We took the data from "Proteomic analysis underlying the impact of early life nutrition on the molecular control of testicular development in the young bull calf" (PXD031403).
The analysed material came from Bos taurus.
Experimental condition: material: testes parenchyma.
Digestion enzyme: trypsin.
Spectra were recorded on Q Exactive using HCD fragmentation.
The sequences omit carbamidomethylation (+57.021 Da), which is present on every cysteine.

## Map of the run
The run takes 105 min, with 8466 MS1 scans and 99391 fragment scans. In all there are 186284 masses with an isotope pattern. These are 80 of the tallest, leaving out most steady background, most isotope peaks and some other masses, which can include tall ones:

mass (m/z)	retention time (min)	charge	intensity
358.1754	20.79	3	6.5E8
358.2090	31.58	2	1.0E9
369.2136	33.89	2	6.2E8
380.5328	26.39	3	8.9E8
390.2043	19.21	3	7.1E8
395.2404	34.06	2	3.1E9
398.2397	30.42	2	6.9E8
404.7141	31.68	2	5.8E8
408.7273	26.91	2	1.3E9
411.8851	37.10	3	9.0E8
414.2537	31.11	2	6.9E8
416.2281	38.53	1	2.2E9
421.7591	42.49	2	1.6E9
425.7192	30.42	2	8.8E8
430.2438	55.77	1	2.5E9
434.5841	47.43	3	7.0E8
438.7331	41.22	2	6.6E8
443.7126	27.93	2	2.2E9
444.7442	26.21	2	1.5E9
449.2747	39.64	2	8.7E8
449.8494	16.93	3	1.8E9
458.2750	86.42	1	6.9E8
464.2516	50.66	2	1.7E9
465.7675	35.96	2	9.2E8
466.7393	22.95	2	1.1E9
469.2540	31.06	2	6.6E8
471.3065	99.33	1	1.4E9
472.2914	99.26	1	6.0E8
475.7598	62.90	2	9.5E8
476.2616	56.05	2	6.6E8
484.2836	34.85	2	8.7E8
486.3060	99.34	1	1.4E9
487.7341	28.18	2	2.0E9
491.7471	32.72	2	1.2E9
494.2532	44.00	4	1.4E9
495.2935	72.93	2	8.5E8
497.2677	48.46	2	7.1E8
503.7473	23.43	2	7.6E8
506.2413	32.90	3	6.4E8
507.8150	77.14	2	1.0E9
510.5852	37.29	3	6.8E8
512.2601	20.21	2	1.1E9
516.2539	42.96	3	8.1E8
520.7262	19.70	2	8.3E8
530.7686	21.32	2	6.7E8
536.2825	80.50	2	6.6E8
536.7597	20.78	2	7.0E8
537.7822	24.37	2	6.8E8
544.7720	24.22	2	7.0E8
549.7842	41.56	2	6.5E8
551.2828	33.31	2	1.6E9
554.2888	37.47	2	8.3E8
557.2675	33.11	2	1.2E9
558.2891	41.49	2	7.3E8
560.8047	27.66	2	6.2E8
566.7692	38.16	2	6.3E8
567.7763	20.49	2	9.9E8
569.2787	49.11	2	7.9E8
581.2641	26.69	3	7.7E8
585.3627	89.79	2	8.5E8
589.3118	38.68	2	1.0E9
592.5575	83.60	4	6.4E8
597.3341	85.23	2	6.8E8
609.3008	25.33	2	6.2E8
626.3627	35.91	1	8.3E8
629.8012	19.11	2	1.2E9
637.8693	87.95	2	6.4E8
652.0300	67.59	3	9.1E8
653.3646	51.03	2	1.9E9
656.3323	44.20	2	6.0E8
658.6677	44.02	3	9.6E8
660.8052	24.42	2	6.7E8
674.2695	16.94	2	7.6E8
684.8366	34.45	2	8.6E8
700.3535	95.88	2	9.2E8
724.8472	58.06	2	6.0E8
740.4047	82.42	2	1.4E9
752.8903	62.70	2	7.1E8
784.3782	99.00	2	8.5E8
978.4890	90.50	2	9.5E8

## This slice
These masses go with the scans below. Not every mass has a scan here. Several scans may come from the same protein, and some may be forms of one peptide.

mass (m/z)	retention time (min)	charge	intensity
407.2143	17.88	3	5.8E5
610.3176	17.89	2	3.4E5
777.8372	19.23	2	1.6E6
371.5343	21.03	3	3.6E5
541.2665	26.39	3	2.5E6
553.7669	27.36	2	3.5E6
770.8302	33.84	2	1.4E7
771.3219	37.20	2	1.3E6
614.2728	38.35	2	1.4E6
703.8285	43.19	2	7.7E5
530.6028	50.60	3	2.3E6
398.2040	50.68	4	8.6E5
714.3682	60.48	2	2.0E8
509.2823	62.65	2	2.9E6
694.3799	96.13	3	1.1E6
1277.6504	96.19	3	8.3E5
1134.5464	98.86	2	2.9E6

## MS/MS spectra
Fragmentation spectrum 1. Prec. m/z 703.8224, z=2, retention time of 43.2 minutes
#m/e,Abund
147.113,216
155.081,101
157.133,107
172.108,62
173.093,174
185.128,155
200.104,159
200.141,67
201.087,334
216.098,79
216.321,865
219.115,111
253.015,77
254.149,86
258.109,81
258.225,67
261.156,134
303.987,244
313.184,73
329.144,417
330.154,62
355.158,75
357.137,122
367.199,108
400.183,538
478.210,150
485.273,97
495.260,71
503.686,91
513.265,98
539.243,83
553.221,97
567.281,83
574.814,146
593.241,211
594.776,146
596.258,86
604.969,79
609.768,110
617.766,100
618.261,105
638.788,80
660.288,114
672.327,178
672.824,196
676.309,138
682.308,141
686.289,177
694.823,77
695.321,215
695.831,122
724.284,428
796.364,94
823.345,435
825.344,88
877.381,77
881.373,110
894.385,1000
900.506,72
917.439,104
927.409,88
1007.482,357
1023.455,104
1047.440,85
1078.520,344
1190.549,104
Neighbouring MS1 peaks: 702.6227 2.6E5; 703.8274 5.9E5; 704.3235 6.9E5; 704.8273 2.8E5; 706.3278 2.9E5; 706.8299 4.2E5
Assigned peaks:
894.385  y8
400.183  b4
823.345  y7
724.284  y6
329.144  b3
1007.482  y9
1078.520  y10
201.087  b2
147.113  y1
695.321  p-NH3^2
593.241  y5
173.093  a2
200.104  int QA
185.128  int AI
478.210  y4
594.776  y11-H2O^2
157.133  int AI-CO
513.265  b5
485.273  a5
567.281  b6-NH3
258.109  int EQ
694.823  p-H2O^2
495.260  b5-H2O
172.108  int QA-CO
Proposed sequence: AEQAIAVMDDSEK
Confidence in the match: probable

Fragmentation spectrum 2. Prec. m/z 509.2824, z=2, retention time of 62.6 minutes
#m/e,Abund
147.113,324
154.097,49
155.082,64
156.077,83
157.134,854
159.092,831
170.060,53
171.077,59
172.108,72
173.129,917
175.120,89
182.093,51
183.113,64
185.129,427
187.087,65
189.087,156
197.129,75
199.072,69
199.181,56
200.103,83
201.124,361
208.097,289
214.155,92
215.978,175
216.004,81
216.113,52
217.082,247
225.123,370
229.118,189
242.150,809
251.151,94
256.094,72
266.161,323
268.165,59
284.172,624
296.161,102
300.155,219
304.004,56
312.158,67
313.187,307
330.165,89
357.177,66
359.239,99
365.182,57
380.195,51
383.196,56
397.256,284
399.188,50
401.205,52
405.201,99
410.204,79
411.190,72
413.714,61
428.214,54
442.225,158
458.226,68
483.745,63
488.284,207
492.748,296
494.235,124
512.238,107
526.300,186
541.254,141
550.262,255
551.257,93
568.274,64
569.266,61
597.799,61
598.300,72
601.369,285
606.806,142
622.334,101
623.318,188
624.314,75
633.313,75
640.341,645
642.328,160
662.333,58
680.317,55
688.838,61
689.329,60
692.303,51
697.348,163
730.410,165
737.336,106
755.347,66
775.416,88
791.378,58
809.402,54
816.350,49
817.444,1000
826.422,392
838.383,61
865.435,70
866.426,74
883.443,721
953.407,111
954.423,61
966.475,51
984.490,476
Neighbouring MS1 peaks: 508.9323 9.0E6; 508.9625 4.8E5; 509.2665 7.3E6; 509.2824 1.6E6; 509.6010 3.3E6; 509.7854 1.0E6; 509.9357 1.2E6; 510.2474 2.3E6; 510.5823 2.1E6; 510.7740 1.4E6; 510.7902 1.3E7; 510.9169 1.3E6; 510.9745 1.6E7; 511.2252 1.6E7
Assigned peaks:
817.444  y7
173.129  a2
201.124  b2
601.369  y5
488.284  y4
730.410  y6
359.239  y3
175.120  y1
183.113  b2-H2O
399.188  b4-H2O
Proposed sequence: SLSELEALR
Confidence in the match: confident
Further peaks fit a co-eluting peptide: LQALDTGWNELHK [z=3] - y1 147.113, b2 242.150, y2 284.172, b3 313.187, y3 397.256, y4 526.300, y5 640.341, y6 826.422, y7 883.443, y8 984.490

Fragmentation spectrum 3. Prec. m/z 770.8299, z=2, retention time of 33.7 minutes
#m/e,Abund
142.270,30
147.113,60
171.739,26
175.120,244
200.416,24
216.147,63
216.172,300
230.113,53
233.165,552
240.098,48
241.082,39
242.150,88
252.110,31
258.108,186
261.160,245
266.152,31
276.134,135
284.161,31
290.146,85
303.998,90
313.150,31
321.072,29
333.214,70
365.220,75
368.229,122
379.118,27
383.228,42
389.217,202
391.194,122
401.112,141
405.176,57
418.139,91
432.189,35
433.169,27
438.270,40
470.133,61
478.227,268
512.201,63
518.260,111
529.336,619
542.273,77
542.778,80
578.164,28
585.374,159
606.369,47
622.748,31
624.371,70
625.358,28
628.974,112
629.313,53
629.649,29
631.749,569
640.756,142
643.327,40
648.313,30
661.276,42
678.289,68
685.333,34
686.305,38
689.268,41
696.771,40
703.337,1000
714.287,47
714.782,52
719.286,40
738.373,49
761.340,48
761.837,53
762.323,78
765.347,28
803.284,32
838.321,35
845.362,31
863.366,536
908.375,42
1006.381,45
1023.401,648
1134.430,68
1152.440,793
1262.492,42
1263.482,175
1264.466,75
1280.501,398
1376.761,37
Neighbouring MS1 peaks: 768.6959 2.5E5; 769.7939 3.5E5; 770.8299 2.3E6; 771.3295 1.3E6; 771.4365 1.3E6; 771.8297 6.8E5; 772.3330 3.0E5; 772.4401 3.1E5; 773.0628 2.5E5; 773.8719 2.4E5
Assigned peaks:
703.337  y6
1152.440  y9
1023.401  y8
631.749  y10-H2O^2
233.165  a2
863.366  y7
1280.501  y10
478.227  y4
261.160  b2
175.120  y1
389.217  b3
258.108  int QE
1263.482  y10-NH3
640.756  y10^2
276.134  int FQ
391.194  y3
518.260  b4
418.139  int QEC
290.146  y2
762.323  p-NH3^2
678.289  b5
1134.430  y9-H2O
512.201  y8^2
405.176  int FQE
230.113  int QE-CO
240.098  int QE-H2O
714.287  y11^2
1006.381  y8-NH3
1262.492  y10-H2O
686.305  y6-NH3
838.321  b6
432.189  y7^2
685.333  y6-H2O
313.150  int PQS
845.362  y7-H2O
Proposed sequence: LFQECCPQSTDR
Confidence in the match: confident

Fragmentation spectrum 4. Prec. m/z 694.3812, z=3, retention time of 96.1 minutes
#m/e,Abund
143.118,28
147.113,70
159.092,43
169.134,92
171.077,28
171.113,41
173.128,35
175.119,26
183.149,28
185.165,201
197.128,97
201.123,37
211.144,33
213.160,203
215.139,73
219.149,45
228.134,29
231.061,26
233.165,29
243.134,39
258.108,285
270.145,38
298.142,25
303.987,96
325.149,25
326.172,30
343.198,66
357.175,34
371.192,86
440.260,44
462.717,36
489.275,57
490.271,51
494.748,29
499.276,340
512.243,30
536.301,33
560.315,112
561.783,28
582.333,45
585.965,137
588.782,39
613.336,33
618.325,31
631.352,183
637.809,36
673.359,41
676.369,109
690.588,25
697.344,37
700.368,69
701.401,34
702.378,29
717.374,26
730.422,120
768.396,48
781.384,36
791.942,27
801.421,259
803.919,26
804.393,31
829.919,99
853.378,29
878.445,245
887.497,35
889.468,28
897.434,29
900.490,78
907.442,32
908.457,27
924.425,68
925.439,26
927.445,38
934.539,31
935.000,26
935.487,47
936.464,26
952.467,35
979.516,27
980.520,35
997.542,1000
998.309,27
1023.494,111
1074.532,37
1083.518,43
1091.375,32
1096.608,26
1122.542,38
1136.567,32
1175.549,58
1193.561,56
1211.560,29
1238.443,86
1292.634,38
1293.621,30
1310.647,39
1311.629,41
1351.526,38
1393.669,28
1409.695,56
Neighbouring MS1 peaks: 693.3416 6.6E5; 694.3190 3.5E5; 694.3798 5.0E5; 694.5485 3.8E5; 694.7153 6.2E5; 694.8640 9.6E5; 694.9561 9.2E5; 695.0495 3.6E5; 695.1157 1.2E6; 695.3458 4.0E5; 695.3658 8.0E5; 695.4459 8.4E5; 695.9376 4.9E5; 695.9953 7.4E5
Assigned peaks:
878.445  y16^2
213.160  b2
185.165  a2
585.965  y16^3
829.919  y15^2
768.396  y8
582.333  y6
440.260  y4
159.092  immonium W
1083.518  y10
781.384  y14^2
897.434  y9
175.119  y1
Proposed sequence: VLLPPEVLHWEADAAPAPR
Confidence in the match: confident
Further peaks fit a co-eluting peptide: GAEIVADTFRDFAVSTVPVTSTSHLR [z=4] - b3 258.108, b4 371.192, y5 613.336, y6 700.368, y7 801.421, y8 900.490, y9 997.542, y10 1096.608, b13 1393.669

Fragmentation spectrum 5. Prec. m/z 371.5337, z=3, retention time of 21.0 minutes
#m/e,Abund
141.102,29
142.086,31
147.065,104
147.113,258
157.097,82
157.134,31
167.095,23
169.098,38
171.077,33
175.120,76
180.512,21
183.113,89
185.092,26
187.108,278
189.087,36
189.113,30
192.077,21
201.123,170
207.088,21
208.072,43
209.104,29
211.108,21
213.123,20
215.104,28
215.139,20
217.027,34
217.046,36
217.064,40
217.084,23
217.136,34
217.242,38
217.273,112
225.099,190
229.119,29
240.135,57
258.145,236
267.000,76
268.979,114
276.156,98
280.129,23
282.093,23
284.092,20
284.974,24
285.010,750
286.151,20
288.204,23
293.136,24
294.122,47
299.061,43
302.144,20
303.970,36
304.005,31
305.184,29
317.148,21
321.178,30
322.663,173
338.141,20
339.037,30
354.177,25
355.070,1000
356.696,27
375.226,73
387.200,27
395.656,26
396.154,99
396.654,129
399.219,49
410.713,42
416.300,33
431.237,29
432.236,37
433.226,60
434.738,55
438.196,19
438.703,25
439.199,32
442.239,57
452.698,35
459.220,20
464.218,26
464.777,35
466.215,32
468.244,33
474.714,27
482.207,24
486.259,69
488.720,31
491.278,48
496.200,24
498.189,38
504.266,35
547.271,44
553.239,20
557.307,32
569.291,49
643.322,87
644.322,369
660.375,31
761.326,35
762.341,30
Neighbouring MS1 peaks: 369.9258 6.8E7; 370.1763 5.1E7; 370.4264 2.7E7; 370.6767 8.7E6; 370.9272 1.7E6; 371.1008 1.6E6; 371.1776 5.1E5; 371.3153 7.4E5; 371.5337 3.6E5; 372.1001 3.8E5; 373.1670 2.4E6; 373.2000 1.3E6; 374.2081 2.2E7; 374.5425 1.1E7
Assigned peaks:
147.113  y1
434.738  y7^2
399.219  y6^2
491.278  y8^2
217.136  a2
416.300  y3
660.375  y5
Proposed sequence: MLAHEDLRK
Confidence in the match: possible

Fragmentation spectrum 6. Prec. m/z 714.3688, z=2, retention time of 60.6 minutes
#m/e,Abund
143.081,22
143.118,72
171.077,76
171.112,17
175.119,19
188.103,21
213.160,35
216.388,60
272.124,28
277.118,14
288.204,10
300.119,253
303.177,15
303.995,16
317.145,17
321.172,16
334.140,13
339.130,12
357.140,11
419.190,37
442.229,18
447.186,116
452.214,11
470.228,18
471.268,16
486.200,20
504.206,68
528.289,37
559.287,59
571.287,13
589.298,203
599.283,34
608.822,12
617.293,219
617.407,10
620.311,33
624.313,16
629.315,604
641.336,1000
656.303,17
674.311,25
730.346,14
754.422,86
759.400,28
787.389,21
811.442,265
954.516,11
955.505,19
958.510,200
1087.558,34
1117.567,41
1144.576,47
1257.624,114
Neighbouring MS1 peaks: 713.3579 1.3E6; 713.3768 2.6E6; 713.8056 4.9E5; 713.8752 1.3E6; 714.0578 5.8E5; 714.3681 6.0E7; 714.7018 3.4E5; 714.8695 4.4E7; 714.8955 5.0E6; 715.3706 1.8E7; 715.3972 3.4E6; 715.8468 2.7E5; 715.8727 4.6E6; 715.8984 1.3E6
Assigned peaks: nothing assigned
Proposed sequence: none found

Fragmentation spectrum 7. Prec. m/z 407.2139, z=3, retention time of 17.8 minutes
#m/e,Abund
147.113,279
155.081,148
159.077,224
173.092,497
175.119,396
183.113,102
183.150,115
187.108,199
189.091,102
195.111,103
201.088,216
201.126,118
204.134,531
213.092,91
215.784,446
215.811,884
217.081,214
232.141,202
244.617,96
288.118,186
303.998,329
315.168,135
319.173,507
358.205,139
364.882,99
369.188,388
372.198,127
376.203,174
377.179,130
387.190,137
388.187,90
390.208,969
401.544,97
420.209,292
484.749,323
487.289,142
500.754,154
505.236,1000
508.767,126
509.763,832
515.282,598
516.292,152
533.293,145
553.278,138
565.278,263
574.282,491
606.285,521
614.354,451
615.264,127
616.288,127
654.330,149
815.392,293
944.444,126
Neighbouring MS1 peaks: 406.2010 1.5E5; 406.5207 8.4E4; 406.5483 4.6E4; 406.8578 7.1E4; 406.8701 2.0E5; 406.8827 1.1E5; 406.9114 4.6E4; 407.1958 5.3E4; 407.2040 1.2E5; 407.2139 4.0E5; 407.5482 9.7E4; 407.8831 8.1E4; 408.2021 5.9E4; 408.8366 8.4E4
Assigned peaks:
505.236  y5
390.208  y4
515.282  b5
606.285  y6
319.173  y3
614.354  b6
175.119  y1
232.141  y2
288.118  int TGE
487.289  a5
358.205  b7^2
387.190  int VTGE
372.198  y4-H2O
401.544  p-NH3^3
Proposed sequence: KVTGEVTDASGR
Confidence in the match: confident

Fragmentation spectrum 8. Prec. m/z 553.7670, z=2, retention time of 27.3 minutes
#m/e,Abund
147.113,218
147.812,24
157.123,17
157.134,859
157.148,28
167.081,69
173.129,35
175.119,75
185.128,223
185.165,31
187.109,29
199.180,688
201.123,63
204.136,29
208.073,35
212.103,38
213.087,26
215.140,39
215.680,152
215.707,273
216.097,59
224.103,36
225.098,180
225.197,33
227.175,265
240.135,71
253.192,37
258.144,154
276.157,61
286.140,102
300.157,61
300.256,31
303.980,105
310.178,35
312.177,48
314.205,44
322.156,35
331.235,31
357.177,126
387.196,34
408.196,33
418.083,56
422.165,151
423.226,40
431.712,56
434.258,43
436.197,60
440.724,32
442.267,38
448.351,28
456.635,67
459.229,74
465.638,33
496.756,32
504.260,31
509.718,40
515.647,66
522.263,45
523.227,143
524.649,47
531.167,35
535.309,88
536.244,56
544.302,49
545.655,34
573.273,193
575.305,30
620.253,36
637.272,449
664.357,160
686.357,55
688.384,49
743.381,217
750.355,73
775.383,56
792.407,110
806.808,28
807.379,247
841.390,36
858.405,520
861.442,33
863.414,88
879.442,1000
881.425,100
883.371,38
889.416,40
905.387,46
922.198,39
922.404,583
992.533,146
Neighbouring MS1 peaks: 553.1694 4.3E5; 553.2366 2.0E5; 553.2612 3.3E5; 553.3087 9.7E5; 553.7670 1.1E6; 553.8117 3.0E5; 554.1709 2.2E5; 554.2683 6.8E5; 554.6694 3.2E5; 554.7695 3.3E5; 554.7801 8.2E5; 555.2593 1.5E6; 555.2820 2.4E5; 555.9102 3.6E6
Assigned peaks:
157.134  a2
922.404  y8
858.405  y8-CH4SO
637.272  y5
807.379  y7
185.128  b2
743.381  y7-CH4SO
573.273  y5-CH4SO
523.227  y4
357.177  b4
286.140  int IDG
175.119  y1
459.229  y4-CH4SO
750.355  y6
300.157  b3
436.197  y3
686.357  y6-CH4SO
322.156  y2
Proposed sequence: AIDGLNSNM[Oxidation]R
Confidence in the match: confident
Further peaks fit a co-eluting peptide: ILSQETSTVK [z=2] - y1 147.113, b2 227.175, b3 314.205, y4 434.258, b4 442.267, y5 535.309, y7 792.407, y8 879.442, y9 992.533

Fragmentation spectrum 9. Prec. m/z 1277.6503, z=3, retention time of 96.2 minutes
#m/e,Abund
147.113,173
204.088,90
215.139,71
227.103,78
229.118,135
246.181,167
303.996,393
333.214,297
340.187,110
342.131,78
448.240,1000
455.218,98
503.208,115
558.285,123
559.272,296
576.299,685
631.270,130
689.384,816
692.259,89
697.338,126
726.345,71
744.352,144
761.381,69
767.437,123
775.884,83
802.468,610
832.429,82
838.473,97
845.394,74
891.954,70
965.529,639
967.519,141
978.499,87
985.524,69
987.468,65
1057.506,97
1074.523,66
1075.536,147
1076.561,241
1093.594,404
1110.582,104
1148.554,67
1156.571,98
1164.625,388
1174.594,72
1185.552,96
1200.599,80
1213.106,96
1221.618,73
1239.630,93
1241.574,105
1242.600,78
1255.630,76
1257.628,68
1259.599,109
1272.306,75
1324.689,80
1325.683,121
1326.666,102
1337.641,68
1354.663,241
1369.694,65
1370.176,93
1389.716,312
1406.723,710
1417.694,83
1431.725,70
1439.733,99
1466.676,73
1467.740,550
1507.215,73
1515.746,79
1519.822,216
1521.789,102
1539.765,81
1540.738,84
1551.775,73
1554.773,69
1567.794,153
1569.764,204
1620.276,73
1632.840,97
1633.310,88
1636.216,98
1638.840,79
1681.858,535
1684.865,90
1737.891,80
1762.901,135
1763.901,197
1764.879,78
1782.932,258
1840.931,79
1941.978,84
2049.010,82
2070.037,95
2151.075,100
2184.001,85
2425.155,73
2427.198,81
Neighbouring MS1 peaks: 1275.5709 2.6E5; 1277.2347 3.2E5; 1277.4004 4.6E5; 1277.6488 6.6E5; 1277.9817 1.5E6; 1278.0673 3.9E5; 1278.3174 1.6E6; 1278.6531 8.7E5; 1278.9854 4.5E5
Assigned peaks:
448.240  y4
689.384  y6
1406.723  y12
576.299  y5
965.529  y8
802.468  y7
1467.740  b13
1681.858  b15
1093.594  y9
1164.625  y10
1389.716  y12-NH3
333.214  y3
559.272  y5-NH3
1782.932  b16
1354.663  b12
1076.561  y9-NH3
1519.822  y13
1763.901  y15+i
147.113  y1
246.181  y2
1567.794  y28^2
1075.536  y19^2
229.118  b2
1762.901  y15
697.338  b6
558.285  y5-H2O
340.187  int EPL
1241.574  b11
1439.733  a13
455.218  b4
1156.571  b21^2
1213.106  b22^2
775.884  b14-H2O^2
2049.010  y18
832.429  b15-H2O^2
1764.879  b16-H2O
227.103  int EP
342.131  int DEP
1551.775  b14-NH3
215.139  int IT
891.954  b16^2
1337.641  b12-NH3
1369.694  b25^2
Proposed sequence: IDEPLEGSEDRIITITGTQDQIQNAQYLLQN[Deamidated]SVK
Confidence in the match: confident

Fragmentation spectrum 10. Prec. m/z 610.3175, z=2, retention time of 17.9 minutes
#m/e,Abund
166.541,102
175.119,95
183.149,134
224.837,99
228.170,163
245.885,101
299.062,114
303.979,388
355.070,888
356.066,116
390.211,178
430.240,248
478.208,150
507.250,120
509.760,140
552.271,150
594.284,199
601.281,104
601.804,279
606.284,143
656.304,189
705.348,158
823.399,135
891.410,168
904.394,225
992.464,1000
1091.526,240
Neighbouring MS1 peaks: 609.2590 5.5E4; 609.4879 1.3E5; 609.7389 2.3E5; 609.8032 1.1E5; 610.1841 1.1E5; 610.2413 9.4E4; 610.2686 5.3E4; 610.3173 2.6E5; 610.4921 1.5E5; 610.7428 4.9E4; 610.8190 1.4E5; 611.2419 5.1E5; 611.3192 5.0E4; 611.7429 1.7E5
The same neutral mass as scan 7, in a different charge state and at about the same time. Recurring here: scan 7's y1, y4 and y6.
Assigned peaks:
992.464  y10
601.804  p-NH3^2
1091.526  y11
390.211  y4
891.410  y9
228.170  b2
705.348  y7
606.284  y6
175.119  y1
Proposed sequence: KVTGEVTDASGR
Confidence in the match: confident

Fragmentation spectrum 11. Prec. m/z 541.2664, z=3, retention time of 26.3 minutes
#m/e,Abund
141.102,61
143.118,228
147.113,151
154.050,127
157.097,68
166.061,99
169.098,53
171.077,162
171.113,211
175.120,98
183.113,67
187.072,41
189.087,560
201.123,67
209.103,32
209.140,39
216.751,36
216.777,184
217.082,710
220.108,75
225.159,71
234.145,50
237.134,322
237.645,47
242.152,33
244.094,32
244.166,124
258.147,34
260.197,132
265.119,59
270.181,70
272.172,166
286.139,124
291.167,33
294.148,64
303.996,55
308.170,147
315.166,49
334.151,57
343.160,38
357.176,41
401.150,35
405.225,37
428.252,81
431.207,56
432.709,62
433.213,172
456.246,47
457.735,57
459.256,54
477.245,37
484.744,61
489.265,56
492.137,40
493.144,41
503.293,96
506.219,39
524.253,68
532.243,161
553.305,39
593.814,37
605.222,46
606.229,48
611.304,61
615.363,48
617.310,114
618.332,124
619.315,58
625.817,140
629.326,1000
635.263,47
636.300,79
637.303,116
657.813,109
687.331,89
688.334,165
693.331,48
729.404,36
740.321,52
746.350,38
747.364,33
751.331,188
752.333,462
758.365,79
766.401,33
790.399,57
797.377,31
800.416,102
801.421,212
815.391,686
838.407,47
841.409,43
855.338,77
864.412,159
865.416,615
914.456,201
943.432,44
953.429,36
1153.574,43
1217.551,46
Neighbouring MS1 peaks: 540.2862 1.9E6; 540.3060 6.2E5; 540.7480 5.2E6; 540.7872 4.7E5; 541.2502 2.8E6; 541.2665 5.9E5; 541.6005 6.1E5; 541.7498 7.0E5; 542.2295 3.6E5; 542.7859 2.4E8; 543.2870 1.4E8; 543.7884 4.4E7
Assigned peaks:
237.134  b2
147.113  y1
308.170  b3
625.817  y11-CH4SO^2
617.310  y5
657.813  y11^2
294.148  y2
431.207  y3
615.363  b6
693.331  y12^2
943.432  y8-CH4SO
1153.574  y10-CH4SO
209.140  a2
553.305  y5-CH4SO
746.350  y6
405.225  b4
729.404  b7
Proposed sequence: VHAPPINM[Oxidation]ESVHM[Oxidation]K
Confidence in the match: probable
Further peaks fit a co-eluting peptide: SEIDM[Oxidation]NDIK [z=2] - b2 217.082, y2 260.197, y4 489.265, y5 636.300, y6 751.331, y7 864.412

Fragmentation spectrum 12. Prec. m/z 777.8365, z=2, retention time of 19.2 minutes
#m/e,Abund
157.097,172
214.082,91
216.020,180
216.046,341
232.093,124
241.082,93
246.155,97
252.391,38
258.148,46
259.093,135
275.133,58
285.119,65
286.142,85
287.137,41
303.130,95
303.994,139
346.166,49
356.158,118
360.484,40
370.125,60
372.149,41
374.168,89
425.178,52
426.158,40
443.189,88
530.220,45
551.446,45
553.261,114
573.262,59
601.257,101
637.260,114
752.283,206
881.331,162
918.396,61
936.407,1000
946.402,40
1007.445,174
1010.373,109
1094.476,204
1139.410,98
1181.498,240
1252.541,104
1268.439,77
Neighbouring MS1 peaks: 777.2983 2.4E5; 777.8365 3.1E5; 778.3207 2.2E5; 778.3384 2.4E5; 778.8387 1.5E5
Assigned peaks:
936.407  y10
1181.498  y13
1094.476  y12
1007.445  y11
232.093  b3
356.158  b5-H2O
553.261  y5
1252.541  y14
601.257  b8-H2O
303.130  b4
214.082  b3-H2O
374.168  b5
443.189  b6-H2O
285.119  b4-H2O
918.396  y10-H2O
275.133  a4
530.220  b7-H2O
287.137  int SGAA
Proposed sequence: SSGAASSAPGGGDGGEYK
Confidence in the match: probable
Further peaks fit a co-eluting peptide: GVEEEEEDGEM[Oxidation]RE [z=2] - b2 157.097, b3 286.142, y5 637.260, y6 752.283, y7 881.331, y8 1010.373, y9 1139.410

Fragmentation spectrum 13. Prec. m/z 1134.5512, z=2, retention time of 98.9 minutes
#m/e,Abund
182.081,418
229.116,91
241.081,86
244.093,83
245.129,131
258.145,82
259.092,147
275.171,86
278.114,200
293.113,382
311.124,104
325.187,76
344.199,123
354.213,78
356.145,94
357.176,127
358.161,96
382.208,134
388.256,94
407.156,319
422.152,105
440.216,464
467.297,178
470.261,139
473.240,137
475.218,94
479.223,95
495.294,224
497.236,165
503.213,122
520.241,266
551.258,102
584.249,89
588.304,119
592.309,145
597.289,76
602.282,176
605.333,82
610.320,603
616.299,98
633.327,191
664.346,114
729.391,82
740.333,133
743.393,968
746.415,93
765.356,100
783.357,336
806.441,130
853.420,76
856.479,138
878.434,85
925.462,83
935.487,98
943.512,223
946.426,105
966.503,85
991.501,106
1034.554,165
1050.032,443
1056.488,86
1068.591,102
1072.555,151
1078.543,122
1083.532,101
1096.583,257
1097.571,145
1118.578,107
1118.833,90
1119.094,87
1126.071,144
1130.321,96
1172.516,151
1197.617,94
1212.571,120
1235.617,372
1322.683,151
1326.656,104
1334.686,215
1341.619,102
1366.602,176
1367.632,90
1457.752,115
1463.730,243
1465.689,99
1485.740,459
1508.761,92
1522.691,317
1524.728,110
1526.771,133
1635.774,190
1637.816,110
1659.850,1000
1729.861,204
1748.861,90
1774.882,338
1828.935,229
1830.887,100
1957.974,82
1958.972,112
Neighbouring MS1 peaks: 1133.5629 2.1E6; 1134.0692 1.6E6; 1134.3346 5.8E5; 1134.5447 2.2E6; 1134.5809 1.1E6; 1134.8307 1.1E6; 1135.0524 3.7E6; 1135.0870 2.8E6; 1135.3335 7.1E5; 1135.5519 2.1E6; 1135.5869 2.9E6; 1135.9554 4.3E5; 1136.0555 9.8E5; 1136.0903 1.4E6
Assigned peaks:
1485.740  b13
182.081  y1
293.113  y2-H2O
783.357  y6
407.156  b3
1522.691  y13
520.241  b4
1096.583  b10
1828.935  b16
1729.861  b15
278.114  b2
633.327  b5
1635.774  y14
1366.602  y11
602.282  int PFVEE
1322.683  b12
1172.516  y9
470.261  int NELL
473.240  int PFVE
357.176  int NEL
344.199  int PFV
503.213  b4-NH3
1457.752  a13
1958.972  b17+i
946.426  y7
422.152  y3-H2O
311.124  y2
1068.591  a10
765.356  y6-H2O
616.299  b5-NH3
358.161  int VEE
746.415  b6
1748.861  y15
729.391  b6-NH3
1957.974  b17
605.333  a5
Proposed sequence: YNELLLGVGHPEYPFVEEY
Confidence in the match: confident

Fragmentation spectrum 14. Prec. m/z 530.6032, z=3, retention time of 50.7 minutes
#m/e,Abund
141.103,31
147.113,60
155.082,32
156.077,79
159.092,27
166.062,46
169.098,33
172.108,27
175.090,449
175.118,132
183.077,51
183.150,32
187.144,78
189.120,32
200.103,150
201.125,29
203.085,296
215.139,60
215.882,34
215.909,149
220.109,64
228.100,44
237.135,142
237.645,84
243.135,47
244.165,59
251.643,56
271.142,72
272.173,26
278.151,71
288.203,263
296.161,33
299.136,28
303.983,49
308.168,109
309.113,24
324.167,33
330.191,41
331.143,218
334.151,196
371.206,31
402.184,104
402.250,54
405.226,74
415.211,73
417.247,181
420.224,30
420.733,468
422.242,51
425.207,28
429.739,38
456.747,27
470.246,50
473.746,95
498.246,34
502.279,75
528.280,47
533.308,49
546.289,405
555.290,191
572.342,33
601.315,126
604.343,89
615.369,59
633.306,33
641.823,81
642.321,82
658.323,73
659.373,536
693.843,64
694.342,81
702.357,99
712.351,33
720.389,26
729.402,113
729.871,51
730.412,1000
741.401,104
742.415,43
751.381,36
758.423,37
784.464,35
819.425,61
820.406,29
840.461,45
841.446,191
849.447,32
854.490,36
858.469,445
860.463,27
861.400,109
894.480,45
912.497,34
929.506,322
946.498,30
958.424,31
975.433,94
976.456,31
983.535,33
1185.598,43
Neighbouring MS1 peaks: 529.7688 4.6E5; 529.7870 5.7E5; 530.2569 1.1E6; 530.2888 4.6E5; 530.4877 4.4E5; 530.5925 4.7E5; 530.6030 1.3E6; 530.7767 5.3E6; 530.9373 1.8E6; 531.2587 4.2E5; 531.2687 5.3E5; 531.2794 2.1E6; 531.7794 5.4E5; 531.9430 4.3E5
Against scan 11, the neutral mass is about 31.99 Da lighter. The peaks in common include scan 11's b2, b3, b4, b6, b7 and y1. Shifted by that mass, divided by the ion's charge: that scan's y11^2 to 641.823.
Assigned peaks:
237.135  b2
601.315  y5
729.402  b7
308.168  b3
861.400  y7
975.433  y8
642.321  y11^2+i
641.823  y11^2
502.279  b5
405.226  b4
415.211  y3
278.151  y2
147.113  y1
615.369  b6
251.643  b5^2
1185.598  y10
712.351  y6-H2O
633.306  y11-NH3^2
958.424  y8-NH3
Proposed sequence: VHAPPINMESVHMK
Confidence in the match: probable
Further peaks fit a co-eluting peptide: MAASNMELHALSTGR [z=3] - y1 175.118, b2 203.085, y4 420.224, y5 533.308, y6 604.343, y7 741.401, y8 854.490, y9 983.535

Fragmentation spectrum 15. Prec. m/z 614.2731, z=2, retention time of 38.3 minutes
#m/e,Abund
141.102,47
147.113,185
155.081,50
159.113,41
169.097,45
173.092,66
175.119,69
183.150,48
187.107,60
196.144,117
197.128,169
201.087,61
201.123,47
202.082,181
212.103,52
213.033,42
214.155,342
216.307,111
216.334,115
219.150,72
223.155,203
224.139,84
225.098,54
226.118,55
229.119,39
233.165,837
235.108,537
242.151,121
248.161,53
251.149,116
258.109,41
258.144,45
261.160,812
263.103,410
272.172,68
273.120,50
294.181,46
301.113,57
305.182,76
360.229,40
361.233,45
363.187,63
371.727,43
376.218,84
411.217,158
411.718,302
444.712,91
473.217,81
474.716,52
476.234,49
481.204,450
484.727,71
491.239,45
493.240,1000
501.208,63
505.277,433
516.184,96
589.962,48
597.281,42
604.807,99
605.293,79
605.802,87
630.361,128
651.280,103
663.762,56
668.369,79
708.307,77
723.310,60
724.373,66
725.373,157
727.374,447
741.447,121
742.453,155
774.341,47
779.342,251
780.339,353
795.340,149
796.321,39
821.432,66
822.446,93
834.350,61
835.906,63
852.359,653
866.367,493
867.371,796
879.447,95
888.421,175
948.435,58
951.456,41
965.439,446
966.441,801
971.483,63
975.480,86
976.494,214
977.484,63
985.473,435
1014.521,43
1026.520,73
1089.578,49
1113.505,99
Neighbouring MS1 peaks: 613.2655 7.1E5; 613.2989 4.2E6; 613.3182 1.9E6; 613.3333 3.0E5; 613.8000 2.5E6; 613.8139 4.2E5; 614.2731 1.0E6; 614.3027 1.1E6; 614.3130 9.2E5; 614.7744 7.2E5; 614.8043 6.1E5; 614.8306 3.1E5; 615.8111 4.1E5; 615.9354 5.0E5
Assigned peaks:
852.359  y8
235.108  a2
965.439  y9
263.103  b2
147.113  y1
795.340  y7
708.307  y6
363.187  y3
834.350  y8-H2O
474.716  y9-NH3^2
258.144  y2-H2O
Proposed sequence: DFLGSSEESEK
Confidence in the match: confident
Further peaks fit a co-eluting peptide: LFVSGACDASAK [z=2] - b2 261.160, y3 305.182, b3 360.229, y4 376.218, y6 651.280, y9 866.367

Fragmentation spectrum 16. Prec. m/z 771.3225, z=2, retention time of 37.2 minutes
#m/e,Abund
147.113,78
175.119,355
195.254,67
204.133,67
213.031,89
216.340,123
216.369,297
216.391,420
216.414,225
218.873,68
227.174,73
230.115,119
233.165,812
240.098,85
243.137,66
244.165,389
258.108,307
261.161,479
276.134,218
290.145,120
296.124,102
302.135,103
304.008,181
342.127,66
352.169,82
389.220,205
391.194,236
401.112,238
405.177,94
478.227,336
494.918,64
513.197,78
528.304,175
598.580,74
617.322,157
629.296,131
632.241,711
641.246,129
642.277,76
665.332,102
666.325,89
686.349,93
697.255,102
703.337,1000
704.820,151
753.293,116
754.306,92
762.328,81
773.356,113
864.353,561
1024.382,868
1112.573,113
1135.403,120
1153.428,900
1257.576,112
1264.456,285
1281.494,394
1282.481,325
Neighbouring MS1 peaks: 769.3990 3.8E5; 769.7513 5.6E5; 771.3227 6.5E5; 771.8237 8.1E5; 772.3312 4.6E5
Compared with scan 3, the neutral mass is about 0.99 Da heavier. The peaks in common include that scan's b2, b3, y1, y2, y3 and y4. Shifted by that mass, divided by the ion's charge: scan 3's y7 to 864.353, y8 to 1024.382, y9 to 1153.428, y10 to 1281.494, y10^2 to 641.246.
Assigned peaks:
1153.428  y9
1024.382  y8
233.165  a2
632.241  y10-H2O^2
864.353  y7
261.161  b2
1281.494  y10
175.119  y1
478.227  y4
258.108  int QE
1264.456  y10-NH3
391.194  y3
276.134  int FQ
389.220  b3
641.246  y10^2
1135.403  y9-H2O
290.145  y2
230.115  int QE-CO
405.177  int FQE
240.098  int QE-H2O
762.328  p-H2O^2
Proposed sequence: LFQECCPQ[Deamidated]STDR
Confidence in the match: confident

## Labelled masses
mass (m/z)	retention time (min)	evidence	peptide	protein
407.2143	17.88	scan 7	KVTGEVTDASGR	OSBP
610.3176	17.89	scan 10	KVTGEVTDASGR	OSBP
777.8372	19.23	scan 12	SSGAASSAPGGGDGGEYK	RNA-binding protein 15 (A0AAA9RVE8)
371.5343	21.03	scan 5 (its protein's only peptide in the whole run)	MLAHEDLRK (uncertain)	ARL5B, if the peptide is right (rests on one peptide)
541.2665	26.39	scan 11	VHAPPINM[Oxidation]ESVHM[Oxidation]K	ARCN1
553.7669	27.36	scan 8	AIDGLNSNM[Oxidation]R	Dihydrodiol dehydrogenase 3 (P52898)
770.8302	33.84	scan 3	LFQECCPQSTDR	HNRNPK
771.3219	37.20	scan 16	LFQECCPQ[Deamidated]STDR	HNRNPK
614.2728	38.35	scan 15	DFLGSSEESEK	LLGL1
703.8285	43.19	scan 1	AEQAIAVMDDSEK	PCM1
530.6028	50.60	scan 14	VHAPPINMESVHMK	ARCN1
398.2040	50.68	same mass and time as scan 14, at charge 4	VHAPPINMESVHMK	ARCN1
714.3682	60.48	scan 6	not assigned	-
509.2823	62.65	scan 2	SLSELEALR	OSBP
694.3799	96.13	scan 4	VLLPPEVLHWEADAAPAPR	STAB1
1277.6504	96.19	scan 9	IDEPLEGSEDRIITITGTQDQIQNAQYLLQN[Deamidated]SVK	HNRNPK
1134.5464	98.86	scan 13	YNELLLGVGHPEYPFVEEY	Dihydrodiol dehydrogenase 3 (P52898)

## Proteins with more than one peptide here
- Scans 2, 7 and 10: 2 peptides of Oxysterol-binding protein (OSBP, E1BPW1). These scans cover residues 240-248 and 627-638 of its 808 residues.
- Scans 3, 9 and 16: 2 peptides of Heterogeneous nuclear ribonucleoprotein K (HNRNPK, Q3T0D0). These scans cover residues 180-191 and 423-456 of its 464 residues.
- Scans 8 and 13: 2 peptides of Dihydrodiol dehydrogenase 3 (P52898). These scans cover residues 295-323 of its 323 residues.